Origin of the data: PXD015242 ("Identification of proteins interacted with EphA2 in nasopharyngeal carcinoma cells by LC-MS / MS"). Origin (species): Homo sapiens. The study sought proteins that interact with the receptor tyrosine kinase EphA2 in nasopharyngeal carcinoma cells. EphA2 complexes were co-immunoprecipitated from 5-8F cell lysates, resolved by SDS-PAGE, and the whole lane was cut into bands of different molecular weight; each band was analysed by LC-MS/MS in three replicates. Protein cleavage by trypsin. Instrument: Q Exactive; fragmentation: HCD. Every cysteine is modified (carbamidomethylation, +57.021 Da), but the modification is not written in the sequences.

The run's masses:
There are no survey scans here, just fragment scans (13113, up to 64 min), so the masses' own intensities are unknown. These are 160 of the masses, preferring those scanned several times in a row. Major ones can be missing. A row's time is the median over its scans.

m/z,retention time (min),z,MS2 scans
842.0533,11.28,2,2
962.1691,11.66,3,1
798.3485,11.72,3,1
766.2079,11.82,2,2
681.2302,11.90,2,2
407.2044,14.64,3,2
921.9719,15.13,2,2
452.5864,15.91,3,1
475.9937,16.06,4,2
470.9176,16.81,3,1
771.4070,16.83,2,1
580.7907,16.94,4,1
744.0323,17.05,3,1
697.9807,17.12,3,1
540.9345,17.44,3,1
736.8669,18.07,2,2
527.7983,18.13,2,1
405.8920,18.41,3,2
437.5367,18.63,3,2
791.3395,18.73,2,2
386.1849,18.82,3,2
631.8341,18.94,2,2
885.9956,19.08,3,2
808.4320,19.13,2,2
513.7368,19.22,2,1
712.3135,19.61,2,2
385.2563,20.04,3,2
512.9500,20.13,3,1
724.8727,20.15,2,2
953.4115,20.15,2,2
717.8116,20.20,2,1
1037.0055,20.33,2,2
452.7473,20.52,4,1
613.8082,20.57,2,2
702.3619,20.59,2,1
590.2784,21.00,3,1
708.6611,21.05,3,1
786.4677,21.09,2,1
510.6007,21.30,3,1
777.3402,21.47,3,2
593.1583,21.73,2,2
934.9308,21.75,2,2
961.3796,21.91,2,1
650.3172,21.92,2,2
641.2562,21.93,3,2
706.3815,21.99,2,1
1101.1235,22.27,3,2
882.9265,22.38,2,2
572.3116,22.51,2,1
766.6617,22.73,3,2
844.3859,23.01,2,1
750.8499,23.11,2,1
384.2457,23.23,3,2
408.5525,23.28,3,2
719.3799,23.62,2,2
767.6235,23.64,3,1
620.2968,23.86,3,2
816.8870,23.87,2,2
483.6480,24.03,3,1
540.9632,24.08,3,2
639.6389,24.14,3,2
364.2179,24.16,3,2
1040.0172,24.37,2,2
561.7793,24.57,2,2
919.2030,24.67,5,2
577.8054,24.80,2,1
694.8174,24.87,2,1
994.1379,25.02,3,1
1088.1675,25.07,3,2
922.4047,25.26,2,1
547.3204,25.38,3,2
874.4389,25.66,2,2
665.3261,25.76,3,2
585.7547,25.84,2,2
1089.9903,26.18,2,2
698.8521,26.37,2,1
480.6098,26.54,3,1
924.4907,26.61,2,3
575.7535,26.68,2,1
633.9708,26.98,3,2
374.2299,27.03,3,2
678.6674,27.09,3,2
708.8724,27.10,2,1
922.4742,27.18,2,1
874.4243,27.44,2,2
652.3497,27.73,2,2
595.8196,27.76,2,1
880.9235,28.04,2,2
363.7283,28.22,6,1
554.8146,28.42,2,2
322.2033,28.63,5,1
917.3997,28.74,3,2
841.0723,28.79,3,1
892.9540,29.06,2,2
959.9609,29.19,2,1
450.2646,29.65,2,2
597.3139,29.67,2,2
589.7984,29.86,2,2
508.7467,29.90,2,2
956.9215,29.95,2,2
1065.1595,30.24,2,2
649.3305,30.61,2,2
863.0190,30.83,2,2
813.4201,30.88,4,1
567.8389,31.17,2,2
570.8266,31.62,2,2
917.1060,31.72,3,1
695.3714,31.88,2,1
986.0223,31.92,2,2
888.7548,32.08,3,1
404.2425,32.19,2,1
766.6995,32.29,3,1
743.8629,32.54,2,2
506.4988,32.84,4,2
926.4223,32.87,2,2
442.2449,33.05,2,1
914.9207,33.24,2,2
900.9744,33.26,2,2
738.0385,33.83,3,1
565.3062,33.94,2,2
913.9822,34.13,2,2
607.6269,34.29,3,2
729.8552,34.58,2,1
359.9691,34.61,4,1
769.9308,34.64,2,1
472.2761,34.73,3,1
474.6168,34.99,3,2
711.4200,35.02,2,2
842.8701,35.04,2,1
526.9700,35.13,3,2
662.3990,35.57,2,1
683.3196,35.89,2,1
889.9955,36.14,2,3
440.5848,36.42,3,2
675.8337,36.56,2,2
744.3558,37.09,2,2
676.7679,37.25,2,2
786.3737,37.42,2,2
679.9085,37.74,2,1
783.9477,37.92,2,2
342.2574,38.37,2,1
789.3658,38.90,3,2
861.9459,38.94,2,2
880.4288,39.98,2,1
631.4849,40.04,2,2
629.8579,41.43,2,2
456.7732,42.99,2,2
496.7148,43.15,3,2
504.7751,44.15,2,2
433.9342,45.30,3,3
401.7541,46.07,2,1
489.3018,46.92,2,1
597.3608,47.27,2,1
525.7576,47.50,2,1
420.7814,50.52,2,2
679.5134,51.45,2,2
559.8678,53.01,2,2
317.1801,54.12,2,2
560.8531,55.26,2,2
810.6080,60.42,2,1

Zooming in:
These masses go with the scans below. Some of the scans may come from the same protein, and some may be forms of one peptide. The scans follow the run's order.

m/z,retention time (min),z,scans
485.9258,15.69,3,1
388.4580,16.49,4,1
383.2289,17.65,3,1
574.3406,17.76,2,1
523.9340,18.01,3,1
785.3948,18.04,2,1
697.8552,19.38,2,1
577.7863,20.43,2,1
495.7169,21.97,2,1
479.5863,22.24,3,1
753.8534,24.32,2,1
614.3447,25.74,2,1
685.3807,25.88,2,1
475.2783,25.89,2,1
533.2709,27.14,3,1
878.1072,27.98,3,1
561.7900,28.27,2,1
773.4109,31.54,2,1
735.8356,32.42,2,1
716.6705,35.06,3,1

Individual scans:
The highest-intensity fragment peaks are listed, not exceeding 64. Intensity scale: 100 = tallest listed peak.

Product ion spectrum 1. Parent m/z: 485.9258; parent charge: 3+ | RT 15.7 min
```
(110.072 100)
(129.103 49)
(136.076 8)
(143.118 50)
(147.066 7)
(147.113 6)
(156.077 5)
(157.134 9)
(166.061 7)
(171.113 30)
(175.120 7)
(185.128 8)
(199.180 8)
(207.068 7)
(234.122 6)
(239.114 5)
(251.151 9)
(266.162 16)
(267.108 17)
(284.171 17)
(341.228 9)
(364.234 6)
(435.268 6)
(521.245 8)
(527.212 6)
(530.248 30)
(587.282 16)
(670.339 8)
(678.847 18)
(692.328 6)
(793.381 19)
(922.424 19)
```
Fragment assignments: 110.07 immonium H, 129.10 y1-H2O, 136.08 immonium Y, 143.12 a2, 147.11 y1, 157.13 int AI-CO, 171.11 b2, 185.13 int AI, 239.11 int TH, 251.15 int LH, 266.16 y2-H2O, 267.11 int HE, 284.17 y2, 364.23 int ILH, 435.27 int AILH, 521.25 y9-H2O++, 530.25 y9++, 670.34 y12-NH3++, 678.85 y12++, 692.33 y6, 793.38 y7, 922.42 y8
Plausible peptides:
- VAILHETGSYTHK: confident

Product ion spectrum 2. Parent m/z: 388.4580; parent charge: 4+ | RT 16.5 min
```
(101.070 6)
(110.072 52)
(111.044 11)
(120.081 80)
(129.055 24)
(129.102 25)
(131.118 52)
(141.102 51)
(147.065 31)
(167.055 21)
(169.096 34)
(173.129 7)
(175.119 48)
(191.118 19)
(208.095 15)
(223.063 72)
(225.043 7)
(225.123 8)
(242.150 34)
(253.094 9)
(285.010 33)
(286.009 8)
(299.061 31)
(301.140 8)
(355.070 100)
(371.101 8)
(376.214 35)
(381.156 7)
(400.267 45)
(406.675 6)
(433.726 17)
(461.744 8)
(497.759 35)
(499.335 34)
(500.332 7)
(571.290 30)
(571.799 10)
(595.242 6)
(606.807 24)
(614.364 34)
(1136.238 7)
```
Fragment assignments: 101.07 immonium Q, 110.07 immonium H, 120.08 immonium F, 141.10 int PA-CO, 169.10 int PA, 175.12 y1, 225.12 b2-NH3, 242.15 b2, 253.09 int DH, 376.21 y6++, 400.27 y3, 433.73 y7++, 497.76 y9++, 499.34 y4, 571.29 y10++, 606.81 y11++, 614.36 y5
Plausible peptides:
- IQPAFGADHDVPKR: confident

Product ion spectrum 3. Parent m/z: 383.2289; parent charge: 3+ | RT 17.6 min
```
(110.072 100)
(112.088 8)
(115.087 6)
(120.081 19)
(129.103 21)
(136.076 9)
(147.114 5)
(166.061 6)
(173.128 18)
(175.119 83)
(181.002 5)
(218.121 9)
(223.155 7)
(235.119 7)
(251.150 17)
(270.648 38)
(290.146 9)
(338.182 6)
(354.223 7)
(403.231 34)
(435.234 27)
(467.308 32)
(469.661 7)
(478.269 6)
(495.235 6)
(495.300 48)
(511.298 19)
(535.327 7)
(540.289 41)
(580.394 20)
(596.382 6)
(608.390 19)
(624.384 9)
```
Fragment assignments: 110.07 immonium H, 112.09 immonium R-NH3, 175.12 y1, 223.16 int LH-CO, 251.15 int LH, 270.65 y4++, 290.15 y2, 403.23 y3, 467.31 a5, 495.30 b5, 540.29 y4, 580.39 a6, 608.39 b6
Plausible peptides:
- RGPALLHIDR: confident

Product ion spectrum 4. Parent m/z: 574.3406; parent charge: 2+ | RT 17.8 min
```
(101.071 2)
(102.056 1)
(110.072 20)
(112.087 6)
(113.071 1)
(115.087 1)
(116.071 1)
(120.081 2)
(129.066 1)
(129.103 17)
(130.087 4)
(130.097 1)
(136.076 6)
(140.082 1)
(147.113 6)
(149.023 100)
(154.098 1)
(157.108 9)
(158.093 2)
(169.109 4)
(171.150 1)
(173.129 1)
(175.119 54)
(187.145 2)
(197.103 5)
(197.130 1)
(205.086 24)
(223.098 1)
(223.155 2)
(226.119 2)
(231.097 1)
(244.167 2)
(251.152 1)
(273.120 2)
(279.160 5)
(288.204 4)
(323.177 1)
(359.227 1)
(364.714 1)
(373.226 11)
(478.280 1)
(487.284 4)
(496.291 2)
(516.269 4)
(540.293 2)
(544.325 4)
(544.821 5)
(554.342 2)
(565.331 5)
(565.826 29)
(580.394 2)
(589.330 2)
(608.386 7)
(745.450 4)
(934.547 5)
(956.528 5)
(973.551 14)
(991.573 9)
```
The same neutral mass as scan 3, at another charge and at about the same time. The peaks in common include scan 3's b6, y1 and y4.
Fragment assignments: 110.07 immonium H, 112.09 immonium R-NH3, 157.11 y1-H2O, 158.09 y1-NH3, 175.12 y1, 197.10 b2-NH3, 223.16 int LH-CO, 226.12 int GPA, 251.15 int LH, 273.12 y2-NH3, 364.71 b7-NH3++, 373.23 b7++, 478.28 b5-NH3, 487.28 b9++, 496.29 y9++, 540.29 y4, 565.33 precursor-H2O++, 565.83 precursor-NH3++, 580.39 a6, 608.39 b6, 745.45 b7, 934.55 y8, 956.53 b9-NH3, 973.55 b9, 991.57 y9
Plausible peptides:
- RGPALLHIDR: confident

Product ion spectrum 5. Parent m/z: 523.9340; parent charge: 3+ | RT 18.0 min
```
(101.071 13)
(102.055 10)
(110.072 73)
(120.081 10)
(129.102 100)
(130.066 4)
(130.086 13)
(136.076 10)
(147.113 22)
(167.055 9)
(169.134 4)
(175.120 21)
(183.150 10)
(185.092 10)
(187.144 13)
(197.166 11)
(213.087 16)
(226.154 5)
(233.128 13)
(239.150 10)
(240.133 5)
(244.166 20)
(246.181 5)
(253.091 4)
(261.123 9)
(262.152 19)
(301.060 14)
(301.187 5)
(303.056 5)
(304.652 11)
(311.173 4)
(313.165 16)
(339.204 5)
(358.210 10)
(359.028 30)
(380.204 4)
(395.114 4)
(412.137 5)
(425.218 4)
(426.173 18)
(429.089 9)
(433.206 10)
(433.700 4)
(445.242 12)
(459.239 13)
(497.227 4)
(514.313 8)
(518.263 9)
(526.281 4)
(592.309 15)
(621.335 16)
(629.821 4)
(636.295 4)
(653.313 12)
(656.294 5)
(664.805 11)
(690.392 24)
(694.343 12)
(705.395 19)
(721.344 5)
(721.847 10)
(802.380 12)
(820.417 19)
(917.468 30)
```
Fragment assignments: 110.07 immonium H, 120.08 immonium F, 129.10 y1-H2O, 130.09 y1-NH3, 147.11 y1, 226.15 y2-H2O, 244.17 y2, 301.19 y3, 358.21 y4, 412.14 int CNH, 433.21 b7++, 445.24 y5, 459.24 y9++, 518.26 precursor-NH3+++, 592.31 y6, 636.30 b5-NH3, 653.31 b5, 656.29 y12-NH3++, 664.81 y12++, 705.40 y7, 721.34 y13++, 820.42 y8, 917.47 y9
Plausible peptides:
- KICNHPDLFSGGPK: confident

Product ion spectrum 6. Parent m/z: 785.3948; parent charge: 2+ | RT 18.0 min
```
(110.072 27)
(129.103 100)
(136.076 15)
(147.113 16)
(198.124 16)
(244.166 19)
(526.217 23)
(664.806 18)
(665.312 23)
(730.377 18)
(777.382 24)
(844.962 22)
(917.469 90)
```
The same neutral mass as scan 5, in a different charge state and at about the same time. Shared peaks include that scan's y1, y2, y9 and y12++.
Fragment assignments: 110.07 immonium H, 129.10 y1-H2O, 147.11 y1, 244.17 y2, 664.81 y12++, 665.31 y12++ isotope, 917.47 y9
Plausible peptides:
- KICNHPDLFSGGPK: fairly confident

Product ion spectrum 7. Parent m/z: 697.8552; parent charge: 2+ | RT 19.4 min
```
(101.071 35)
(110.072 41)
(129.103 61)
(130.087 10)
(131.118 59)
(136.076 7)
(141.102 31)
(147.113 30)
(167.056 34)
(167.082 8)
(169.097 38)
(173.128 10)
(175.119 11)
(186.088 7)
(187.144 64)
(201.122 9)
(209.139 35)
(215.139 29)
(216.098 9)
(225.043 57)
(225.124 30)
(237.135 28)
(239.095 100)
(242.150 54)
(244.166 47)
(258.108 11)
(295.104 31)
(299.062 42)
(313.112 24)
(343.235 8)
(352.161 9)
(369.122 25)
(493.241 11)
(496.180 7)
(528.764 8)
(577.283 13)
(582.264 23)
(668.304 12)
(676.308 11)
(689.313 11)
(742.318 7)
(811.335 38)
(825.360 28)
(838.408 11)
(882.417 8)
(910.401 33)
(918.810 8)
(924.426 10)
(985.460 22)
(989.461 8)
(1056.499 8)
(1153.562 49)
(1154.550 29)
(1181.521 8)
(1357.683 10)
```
Against scan 2, the neutral mass is about 156.11 Da lighter. Shared peaks include scan 2's b2. Shifted by that mass, divided by the ion's charge: scan 2's y3 to 244.17 (y2 here), y4 to 343.24 (y3 here), y10++ to 493.24 (y9++ here), y11++ to 528.76 (y10++ here).
Fragment assignments: 101.07 immonium Q, 110.07 immonium H, 129.10 y1-H2O, 130.09 y1-NH3, 147.11 y1, 225.12 b2-NH3, 242.15 b2, 244.17 y2, 343.24 y3, 352.16 int HDV, 493.24 y9++, 528.76 y10++, 577.28 y11++, 838.41 y8, 985.46 y9, 1056.50 y10, 1153.56 y11
Plausible peptides:
- IQPAFGADHDVPK: confident

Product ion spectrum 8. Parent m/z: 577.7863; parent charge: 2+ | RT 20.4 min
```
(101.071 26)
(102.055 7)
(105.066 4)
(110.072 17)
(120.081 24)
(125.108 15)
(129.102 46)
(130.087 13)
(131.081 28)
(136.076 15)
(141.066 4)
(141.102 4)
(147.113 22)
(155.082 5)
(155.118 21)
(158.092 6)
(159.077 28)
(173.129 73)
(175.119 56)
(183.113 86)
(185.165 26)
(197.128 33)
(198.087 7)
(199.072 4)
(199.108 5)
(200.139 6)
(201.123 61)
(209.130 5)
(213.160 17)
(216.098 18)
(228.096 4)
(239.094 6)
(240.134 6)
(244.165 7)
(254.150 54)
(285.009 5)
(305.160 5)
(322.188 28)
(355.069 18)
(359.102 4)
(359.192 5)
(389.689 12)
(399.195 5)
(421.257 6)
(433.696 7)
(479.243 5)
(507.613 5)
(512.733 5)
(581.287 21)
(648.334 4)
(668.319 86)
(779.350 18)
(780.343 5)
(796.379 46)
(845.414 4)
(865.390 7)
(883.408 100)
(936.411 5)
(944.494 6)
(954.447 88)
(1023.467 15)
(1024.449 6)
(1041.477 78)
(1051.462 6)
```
Fragment assignments: 101.07 immonium Q, 120.08 immonium F, 131.08 int SA-CO, 141.07 int SA-H2O, 158.09 y1-NH3, 159.08 int SA, 173.13 a2, 175.12 y1, 183.11 b2-H2O, 198.09 int SQ-H2O, 201.12 b2, 216.10 int SQ, 244.17 a3, 254.15 b3-H2O, 305.16 y2-NH3, 322.19 y2, 359.19 b4, 389.69 y6-H2O++, 421.26 y3, 433.70 y7-NH3++, 512.73 y9-NH3++, 581.29 y4, 668.32 y5, 779.35 y6-NH3, 796.38 y6, 883.41 y7, 954.45 y8, 1023.47 y9-H2O, 1024.45 y9-NH3, 1041.48 y9
Plausible peptides:
- LSASQSCVFR: confident

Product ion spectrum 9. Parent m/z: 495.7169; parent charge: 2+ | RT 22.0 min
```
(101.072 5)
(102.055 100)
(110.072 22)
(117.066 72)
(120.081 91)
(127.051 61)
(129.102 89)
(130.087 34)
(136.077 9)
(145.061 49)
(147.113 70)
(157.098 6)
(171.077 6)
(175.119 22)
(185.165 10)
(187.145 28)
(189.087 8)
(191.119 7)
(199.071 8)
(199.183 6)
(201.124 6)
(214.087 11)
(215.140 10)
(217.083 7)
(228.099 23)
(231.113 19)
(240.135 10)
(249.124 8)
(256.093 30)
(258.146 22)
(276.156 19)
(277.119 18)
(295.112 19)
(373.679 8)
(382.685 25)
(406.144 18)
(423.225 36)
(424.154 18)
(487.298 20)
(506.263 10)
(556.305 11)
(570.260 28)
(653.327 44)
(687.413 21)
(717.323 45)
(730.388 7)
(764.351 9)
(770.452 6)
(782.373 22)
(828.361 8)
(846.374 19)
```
Fragment assignments: 102.06 immonium E, 117.07 a2, 120.08 immonium F, 127.05 b2-H2O, 129.10 y1-H2O, 130.09 y1-NH3, 145.06 b2, 147.11 y1, 189.09 int SE-CO, 199.07 int SE-H2O, 217.08 int SE, 256.09 b3-H2O, 258.15 y2-H2O, 276.16 y2, 277.12 y4-NH3++, 295.11 int FM[+15.9949], 406.14 int EFM[+15.9949]-H2O, 423.23 y3, 424.15 int EFM[+15.9949], 506.26 y4-CH4SO, 570.26 y4, 653.33 y5-CH4SO, 717.32 y5, 782.37 y6-CH4SO, 828.36 y6-H2O, 846.37 y6
Plausible peptides:
- GSEFM[+15.9949]FEK: confident

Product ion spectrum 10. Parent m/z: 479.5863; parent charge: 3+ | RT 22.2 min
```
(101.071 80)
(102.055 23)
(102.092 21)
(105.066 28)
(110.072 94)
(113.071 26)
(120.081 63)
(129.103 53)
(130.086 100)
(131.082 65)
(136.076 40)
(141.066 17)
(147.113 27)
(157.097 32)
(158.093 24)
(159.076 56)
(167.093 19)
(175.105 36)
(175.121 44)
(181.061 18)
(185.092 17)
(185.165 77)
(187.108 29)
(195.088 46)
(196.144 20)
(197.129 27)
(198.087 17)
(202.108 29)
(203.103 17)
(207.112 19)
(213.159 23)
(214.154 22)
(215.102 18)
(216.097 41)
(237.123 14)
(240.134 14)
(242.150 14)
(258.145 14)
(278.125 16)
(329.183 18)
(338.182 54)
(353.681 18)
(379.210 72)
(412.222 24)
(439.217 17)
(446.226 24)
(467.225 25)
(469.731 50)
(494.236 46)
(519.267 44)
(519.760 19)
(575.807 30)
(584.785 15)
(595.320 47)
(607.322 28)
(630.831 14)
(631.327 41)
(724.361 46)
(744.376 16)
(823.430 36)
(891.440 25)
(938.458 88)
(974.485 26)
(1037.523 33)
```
Fragment assignments: 101.07 immonium Q, 102.06 immonium E, 131.08 a2, 136.08 immonium Y, 141.07 b2-H2O, 158.09 y1-NH3, 159.08 b2, 175.12 y1, 329.18 int SQL, 338.18 y2, 353.68 y5-H2O++, 412.22 y6++, 467.23 y3, 469.73 y7++, 519.27 y8++, 575.81 y9++, 595.32 y4, 630.83 y10-H2O++, 631.33 y10-NH3++, 724.36 y5, 823.43 y6, 938.46 y7, 1037.52 y8
Plausible peptides:
- ASQLVDVEKEYR: confident
Apparently also in the isolation window: TTGHM[+15.9949]FHIDFGR/3 at m/z 478.89, with 203.10 b2, 379.21 y3, 494.24 y4, 607.32 y5, 744.38 y6

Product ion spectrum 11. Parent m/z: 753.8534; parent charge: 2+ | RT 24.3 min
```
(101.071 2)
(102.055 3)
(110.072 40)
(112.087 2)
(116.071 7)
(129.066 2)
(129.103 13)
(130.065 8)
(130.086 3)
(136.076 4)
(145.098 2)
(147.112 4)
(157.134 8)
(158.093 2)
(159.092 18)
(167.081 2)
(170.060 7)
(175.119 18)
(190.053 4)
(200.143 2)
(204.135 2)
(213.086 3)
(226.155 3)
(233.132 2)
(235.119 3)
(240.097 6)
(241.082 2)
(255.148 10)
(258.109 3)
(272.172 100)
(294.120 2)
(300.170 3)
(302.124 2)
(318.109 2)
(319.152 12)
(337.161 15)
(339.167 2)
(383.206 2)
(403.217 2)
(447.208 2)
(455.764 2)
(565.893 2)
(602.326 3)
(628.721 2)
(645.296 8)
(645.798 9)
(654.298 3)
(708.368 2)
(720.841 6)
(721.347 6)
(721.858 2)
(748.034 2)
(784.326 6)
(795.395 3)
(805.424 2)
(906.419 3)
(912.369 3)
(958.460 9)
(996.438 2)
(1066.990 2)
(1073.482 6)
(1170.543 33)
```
Fragment assignments: 101.07 immonium Q, 102.06 immonium E, 110.07 immonium H, 112.09 immonium R-NH3, 136.08 immonium Y, 158.09 y1-NH3, 175.12 y1, 319.15 b3-H2O, 337.16 b3, 645.30 y11-H2O++, 645.80 y11-NH3++, 654.30 y11++, 708.37 y6, 795.40 y7, 958.46 y8, 1073.48 y9, 1170.54 y10
Plausible peptides:
- AQHPDYSFGELSR: confident

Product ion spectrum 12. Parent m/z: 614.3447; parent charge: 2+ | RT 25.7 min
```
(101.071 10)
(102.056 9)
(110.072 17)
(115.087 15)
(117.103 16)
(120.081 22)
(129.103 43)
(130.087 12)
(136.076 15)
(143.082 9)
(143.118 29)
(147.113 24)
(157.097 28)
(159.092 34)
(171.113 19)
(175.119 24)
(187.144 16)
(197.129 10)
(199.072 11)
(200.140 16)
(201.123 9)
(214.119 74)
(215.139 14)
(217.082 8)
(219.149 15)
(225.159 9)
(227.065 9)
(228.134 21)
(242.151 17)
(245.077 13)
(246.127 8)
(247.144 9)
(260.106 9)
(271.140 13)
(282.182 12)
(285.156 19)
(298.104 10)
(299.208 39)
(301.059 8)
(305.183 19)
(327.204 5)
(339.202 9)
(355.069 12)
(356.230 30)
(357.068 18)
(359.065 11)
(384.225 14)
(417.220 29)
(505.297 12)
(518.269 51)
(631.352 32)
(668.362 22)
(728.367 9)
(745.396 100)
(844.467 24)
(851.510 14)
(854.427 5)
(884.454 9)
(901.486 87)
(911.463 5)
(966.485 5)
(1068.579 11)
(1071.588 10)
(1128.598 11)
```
Fragment assignments: 129.10 a2, 143.12 int GL-CO, 157.10 b2, 171.11 int GL, 175.12 y1, 187.14 int LT-CO, 197.13 int LT-H2O, 200.14 int NL-CO, 214.12 b3, 215.14 int LT, 228.13 int NL, 271.14 int GVN, 285.16 int GGLG, 299.21 a4, 327.20 b4, 356.23 a5, 384.23 b5, 417.22 y4, 518.27 y5, 631.35 y6, 728.37 y7-NH3, 745.40 y7, 844.47 y8, 884.45 y9-NH3, 901.49 y9, 1071.59 y11
Plausible peptides:
- VGGLGVNLTGANR: confident

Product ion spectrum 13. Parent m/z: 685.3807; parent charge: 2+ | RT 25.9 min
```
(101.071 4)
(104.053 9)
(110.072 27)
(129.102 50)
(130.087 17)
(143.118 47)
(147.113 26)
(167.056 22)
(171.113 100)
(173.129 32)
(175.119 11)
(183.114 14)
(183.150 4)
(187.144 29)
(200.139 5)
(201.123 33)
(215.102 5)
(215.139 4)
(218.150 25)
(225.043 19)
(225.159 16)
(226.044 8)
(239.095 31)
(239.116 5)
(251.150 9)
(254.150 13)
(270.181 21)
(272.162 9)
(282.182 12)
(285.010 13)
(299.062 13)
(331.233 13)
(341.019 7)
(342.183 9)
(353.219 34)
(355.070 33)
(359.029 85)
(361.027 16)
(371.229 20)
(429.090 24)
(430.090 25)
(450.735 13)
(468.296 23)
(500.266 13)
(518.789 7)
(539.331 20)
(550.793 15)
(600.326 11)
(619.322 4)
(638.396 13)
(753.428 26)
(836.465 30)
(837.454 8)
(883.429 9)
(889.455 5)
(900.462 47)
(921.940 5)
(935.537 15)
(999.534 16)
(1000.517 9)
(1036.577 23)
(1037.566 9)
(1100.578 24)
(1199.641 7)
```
Fragment assignments: 104.05 immonium M, 110.07 immonium H, 129.10 y1-H2O, 130.09 y1-NH3, 143.12 a2, 147.11 y1, 171.11 b2, 200.14 y2-H2O, 201.12 y2-NH3, 215.10 int DV, 218.15 y2, 251.15 int HL, 254.15 int AVT-H2O, 270.18 b3, 272.16 int AVT, 331.23 y3, 353.22 b4-H2O, 371.23 b4, 450.74 y8++, 468.30 y4, 500.27 y9++, 518.79 y10-CH4SO++, 539.33 y5, 550.79 y10++, 600.33 y11++, 638.40 y6, 753.43 y7, 836.47 y8-CH4SO, 883.43 y8-NH3, 900.46 y8, 935.54 y9-CH4SO, 999.53 y9, 1036.58 y10-CH4SO, 1100.58 y10, 1199.64 y11
Plausible peptides:
- VAVTVM[+15.9949]DVAHLAK: confident

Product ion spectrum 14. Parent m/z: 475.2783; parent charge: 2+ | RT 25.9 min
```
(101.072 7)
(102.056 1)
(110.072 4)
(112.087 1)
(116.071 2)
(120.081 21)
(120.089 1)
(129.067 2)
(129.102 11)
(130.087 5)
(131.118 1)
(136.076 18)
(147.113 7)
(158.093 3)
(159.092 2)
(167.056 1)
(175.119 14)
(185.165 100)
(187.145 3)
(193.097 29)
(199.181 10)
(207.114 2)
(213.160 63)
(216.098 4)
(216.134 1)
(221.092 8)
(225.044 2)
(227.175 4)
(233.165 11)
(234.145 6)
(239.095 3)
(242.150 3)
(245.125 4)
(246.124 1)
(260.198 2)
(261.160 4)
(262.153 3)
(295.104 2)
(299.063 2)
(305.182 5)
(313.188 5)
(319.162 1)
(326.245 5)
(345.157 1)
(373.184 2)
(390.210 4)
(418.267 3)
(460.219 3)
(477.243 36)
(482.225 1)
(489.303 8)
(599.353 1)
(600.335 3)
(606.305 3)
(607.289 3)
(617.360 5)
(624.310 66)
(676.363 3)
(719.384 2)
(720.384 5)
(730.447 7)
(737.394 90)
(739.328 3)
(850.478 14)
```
Fragment assignments: 101.07 immonium Q, 112.09 immonium R-NH3, 120.08 immonium F, 158.09 y1-NH3, 175.12 y1, 185.17 a2, 199.18 int LL-CO, 213.16 b2, 216.10 int SQ, 227.18 int LL, 233.17 int LF-CO, 245.13 y2-NH3, 261.16 int LF, 262.15 y2, 326.25 b3, 373.18 y3-NH3, 390.21 y3, 460.22 y4-NH3, 477.24 y4, 606.31 y5-H2O, 607.29 y5-NH3, 624.31 y5, 719.38 y6-H2O, 737.39 y6, 850.48 y7
Plausible peptides:
- VLLFSQSR: confident

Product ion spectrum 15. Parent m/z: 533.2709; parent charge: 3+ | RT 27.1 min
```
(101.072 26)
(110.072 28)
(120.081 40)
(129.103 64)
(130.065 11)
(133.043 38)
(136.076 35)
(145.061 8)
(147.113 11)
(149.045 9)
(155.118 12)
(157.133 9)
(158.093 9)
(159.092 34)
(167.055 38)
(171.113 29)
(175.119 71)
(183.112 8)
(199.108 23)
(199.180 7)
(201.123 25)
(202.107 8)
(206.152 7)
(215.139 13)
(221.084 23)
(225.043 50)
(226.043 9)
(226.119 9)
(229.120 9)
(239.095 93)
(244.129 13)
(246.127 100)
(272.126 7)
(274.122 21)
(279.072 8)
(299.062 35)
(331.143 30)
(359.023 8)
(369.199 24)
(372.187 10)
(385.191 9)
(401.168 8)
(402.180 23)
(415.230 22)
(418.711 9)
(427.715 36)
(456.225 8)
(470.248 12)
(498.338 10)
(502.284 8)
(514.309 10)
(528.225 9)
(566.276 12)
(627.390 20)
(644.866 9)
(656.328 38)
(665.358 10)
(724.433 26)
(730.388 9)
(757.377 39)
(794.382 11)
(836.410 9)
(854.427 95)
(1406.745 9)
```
Fragment assignments: 110.07 immonium H, 133.04 a1, 145.06 int SG, 158.09 y1-NH3, 159.09 immonium W, 171.11 int LG, 175.12 y1, 199.11 int PT, 226.12 int VSG-H2O, 244.13 int VSG, 246.13 a2, 274.12 b2, 331.14 b3, 369.20 y3, 402.18 b4, 418.71 y7-H2O++, 427.72 y7++, 470.25 y4, 656.33 y5, 757.38 y6, 836.41 y7-H2O, 854.43 y7
Plausible peptides:
- CLGAVSGVPTWTGHR: confident

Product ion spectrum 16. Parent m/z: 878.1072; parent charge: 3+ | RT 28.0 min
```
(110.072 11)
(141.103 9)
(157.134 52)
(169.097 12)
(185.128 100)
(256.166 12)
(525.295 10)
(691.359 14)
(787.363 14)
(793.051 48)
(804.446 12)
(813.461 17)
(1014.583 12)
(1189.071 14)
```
Fragment assignments: 110.07 immonium H, 141.10 int AP-CO, 157.13 a2, 169.10 int AP, 185.13 b2, 256.17 b3, 691.36 y7, 793.05 y23+++, 804.45 y8, 1014.58 y10, 1189.07 y23++
Plausible peptides:
- ALAPADLM[+15.9949]EHHSGSQGPLLTTGDLGK: tentative

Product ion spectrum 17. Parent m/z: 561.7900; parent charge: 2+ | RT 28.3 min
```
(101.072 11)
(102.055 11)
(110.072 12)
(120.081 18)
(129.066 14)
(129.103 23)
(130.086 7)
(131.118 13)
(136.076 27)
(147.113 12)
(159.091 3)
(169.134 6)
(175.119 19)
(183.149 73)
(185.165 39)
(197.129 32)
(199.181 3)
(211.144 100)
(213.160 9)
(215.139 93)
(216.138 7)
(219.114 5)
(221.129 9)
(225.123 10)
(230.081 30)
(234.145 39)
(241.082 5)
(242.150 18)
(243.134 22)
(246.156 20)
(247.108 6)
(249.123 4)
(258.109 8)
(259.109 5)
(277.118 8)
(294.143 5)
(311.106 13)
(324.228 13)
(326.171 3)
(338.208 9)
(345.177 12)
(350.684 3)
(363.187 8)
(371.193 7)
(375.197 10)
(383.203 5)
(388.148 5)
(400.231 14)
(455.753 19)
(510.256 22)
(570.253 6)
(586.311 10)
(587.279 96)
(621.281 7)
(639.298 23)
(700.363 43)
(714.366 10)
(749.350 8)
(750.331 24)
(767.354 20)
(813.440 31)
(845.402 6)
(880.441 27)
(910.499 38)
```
Fragment assignments: 101.07 immonium Q, 102.06 a1, 120.08 immonium F, 129.10 y1-H2O, 130.09 y1-NH3, 147.11 y1, 215.14 a2, 225.12 b2-H2O, 234.15 y2, 243.13 b2, 338.21 b3-H2O, 345.18 y3-H2O, 363.19 y3, 371.19 int LQE, 510.26 y4, 639.30 y5, 749.35 y6-H2O, 750.33 y6-NH3, 767.35 y6, 880.44 y7
Plausible peptides:
- EILQEFESK: confident

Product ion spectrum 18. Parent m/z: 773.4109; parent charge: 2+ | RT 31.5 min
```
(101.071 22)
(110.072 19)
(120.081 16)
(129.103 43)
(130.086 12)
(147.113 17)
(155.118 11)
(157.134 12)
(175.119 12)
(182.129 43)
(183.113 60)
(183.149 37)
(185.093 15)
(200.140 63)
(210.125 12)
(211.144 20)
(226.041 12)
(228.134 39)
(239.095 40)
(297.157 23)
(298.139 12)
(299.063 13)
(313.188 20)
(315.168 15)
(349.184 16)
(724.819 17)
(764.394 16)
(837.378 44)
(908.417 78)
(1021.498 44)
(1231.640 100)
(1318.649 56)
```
Fragment assignments: 101.07 a1, 175.12 y1, 183.15 int PL-CO, 185.09 int SP, 200.14 a2, 210.13 b2-H2O, 211.14 int PL, 228.13 b2, 297.16 b3-H2O, 298.14 b3-NH3, 315.17 b3, 349.18 y3, 764.39 precursor-H2O++, 837.38 y7, 908.42 y8, 1021.50 y9, 1231.64 y11, 1318.65 y12
Plausible peptides:
- QVSPLLASQSWSSR: fairly confident

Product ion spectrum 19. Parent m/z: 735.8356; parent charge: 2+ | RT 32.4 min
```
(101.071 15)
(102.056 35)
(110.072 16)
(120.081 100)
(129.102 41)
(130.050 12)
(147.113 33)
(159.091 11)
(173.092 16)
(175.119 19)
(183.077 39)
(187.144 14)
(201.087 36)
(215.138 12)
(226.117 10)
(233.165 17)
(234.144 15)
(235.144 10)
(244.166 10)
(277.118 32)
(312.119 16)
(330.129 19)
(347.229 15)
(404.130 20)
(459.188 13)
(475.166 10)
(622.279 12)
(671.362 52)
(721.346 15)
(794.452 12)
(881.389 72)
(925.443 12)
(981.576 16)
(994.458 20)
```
Fragment assignments: 102.06 a1, 120.08 immonium F, 129.10 y1-H2O, 147.11 y1, 173.09 a2, 183.08 b2-H2O, 201.09 b2, 234.14 y2, 277.12 int EF, 312.12 b3-H2O, 330.13 b3, 347.23 y3, 459.19 b4-H2O, 622.28 y5, 721.35 y6, 881.39 y7, 994.46 y8
Plausible peptides:
- EAEFICVCDISK: confident

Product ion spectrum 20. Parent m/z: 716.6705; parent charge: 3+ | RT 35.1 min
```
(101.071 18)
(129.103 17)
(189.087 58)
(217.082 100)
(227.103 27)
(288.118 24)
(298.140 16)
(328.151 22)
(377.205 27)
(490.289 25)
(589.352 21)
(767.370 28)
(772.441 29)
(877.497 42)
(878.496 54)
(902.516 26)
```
Fragment assignments: 129.10 y1-H2O, 189.09 a2, 217.08 b2, 227.10 int PE, 288.12 b3, 298.14 int EAP, 328.15 int PET, 377.21 y3, 490.29 y4, 589.35 y5, 767.37 y13++, 902.52 y8
Plausible peptides:
- SEAPETPM[+15.9949]EEEAELVLTEK: fairly confident

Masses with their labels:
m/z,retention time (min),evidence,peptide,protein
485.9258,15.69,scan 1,VAILHETGSYTHK,ERCC6
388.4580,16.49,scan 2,IQPAFGADHDVPKR,ERCC6
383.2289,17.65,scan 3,RGPALLHIDR,ERCC6
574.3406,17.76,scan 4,RGPALLHIDR,ERCC6
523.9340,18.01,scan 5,KICNHPDLFSGGPK,ERCC6
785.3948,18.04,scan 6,KICNHPDLFSGGPK,ERCC6
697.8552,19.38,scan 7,IQPAFGADHDVPK,ERCC6
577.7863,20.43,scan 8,LSASQSCVFR,ERCC6
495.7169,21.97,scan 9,GSEFM[+15.9949]FEK,RRP12
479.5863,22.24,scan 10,ASQLVDVEKEYR,ERCC6
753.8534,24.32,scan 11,AQHPDYSFGELSR,PBRM1
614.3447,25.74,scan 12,VGGLGVNLTGANR,ERCC6
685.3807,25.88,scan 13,VAVTVM[+15.9949]DVAHLAK,RRP12
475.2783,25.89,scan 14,VLLFSQSR,ERCC6
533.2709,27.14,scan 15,CLGAVSGVPTWTGHR,ERCC6
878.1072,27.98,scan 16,ALAPADLM[+15.9949]EHHSGSQGPLLTTGDLGK (uncertain),"MED1, if the peptide is right"
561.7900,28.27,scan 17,EILQEFESK,ERCC6
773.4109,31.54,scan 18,QVSPLLASQSWSSR,MARF1
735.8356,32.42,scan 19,EAEFICVCDISK,MARF1
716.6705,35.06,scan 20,SEAPETPM[+15.9949]EEEAELVLTEK,RRP12

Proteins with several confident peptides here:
- Scans 1, 2, 3, 4, 5, 6, 7, 8, 10, 12, 14, 15 and 17: 11 peptides of DNA excision repair protein ERCC-6 (ERCC6, Q03468). These scans cover residues 68-77, 123-134, 594-606, 804-817, 858-865, 916-928, 1040-1053, 1304-1318 and 1449-1467 of its 1493 residues.
- Scans 9, 13 and 20: 3 peptides of RRP12-like protein (RRP12, Q5JTH9). These scans cover residues 72-90, 266-273 and 968-980 of its 1297 residues.
- Scans 18 and 19: 2 peptides of Meiosis regulator and mRNA stability factor 1 (MARF1, Q9Y4F3). These scans cover residues 387-398 and 744-757 of its 1742 residues.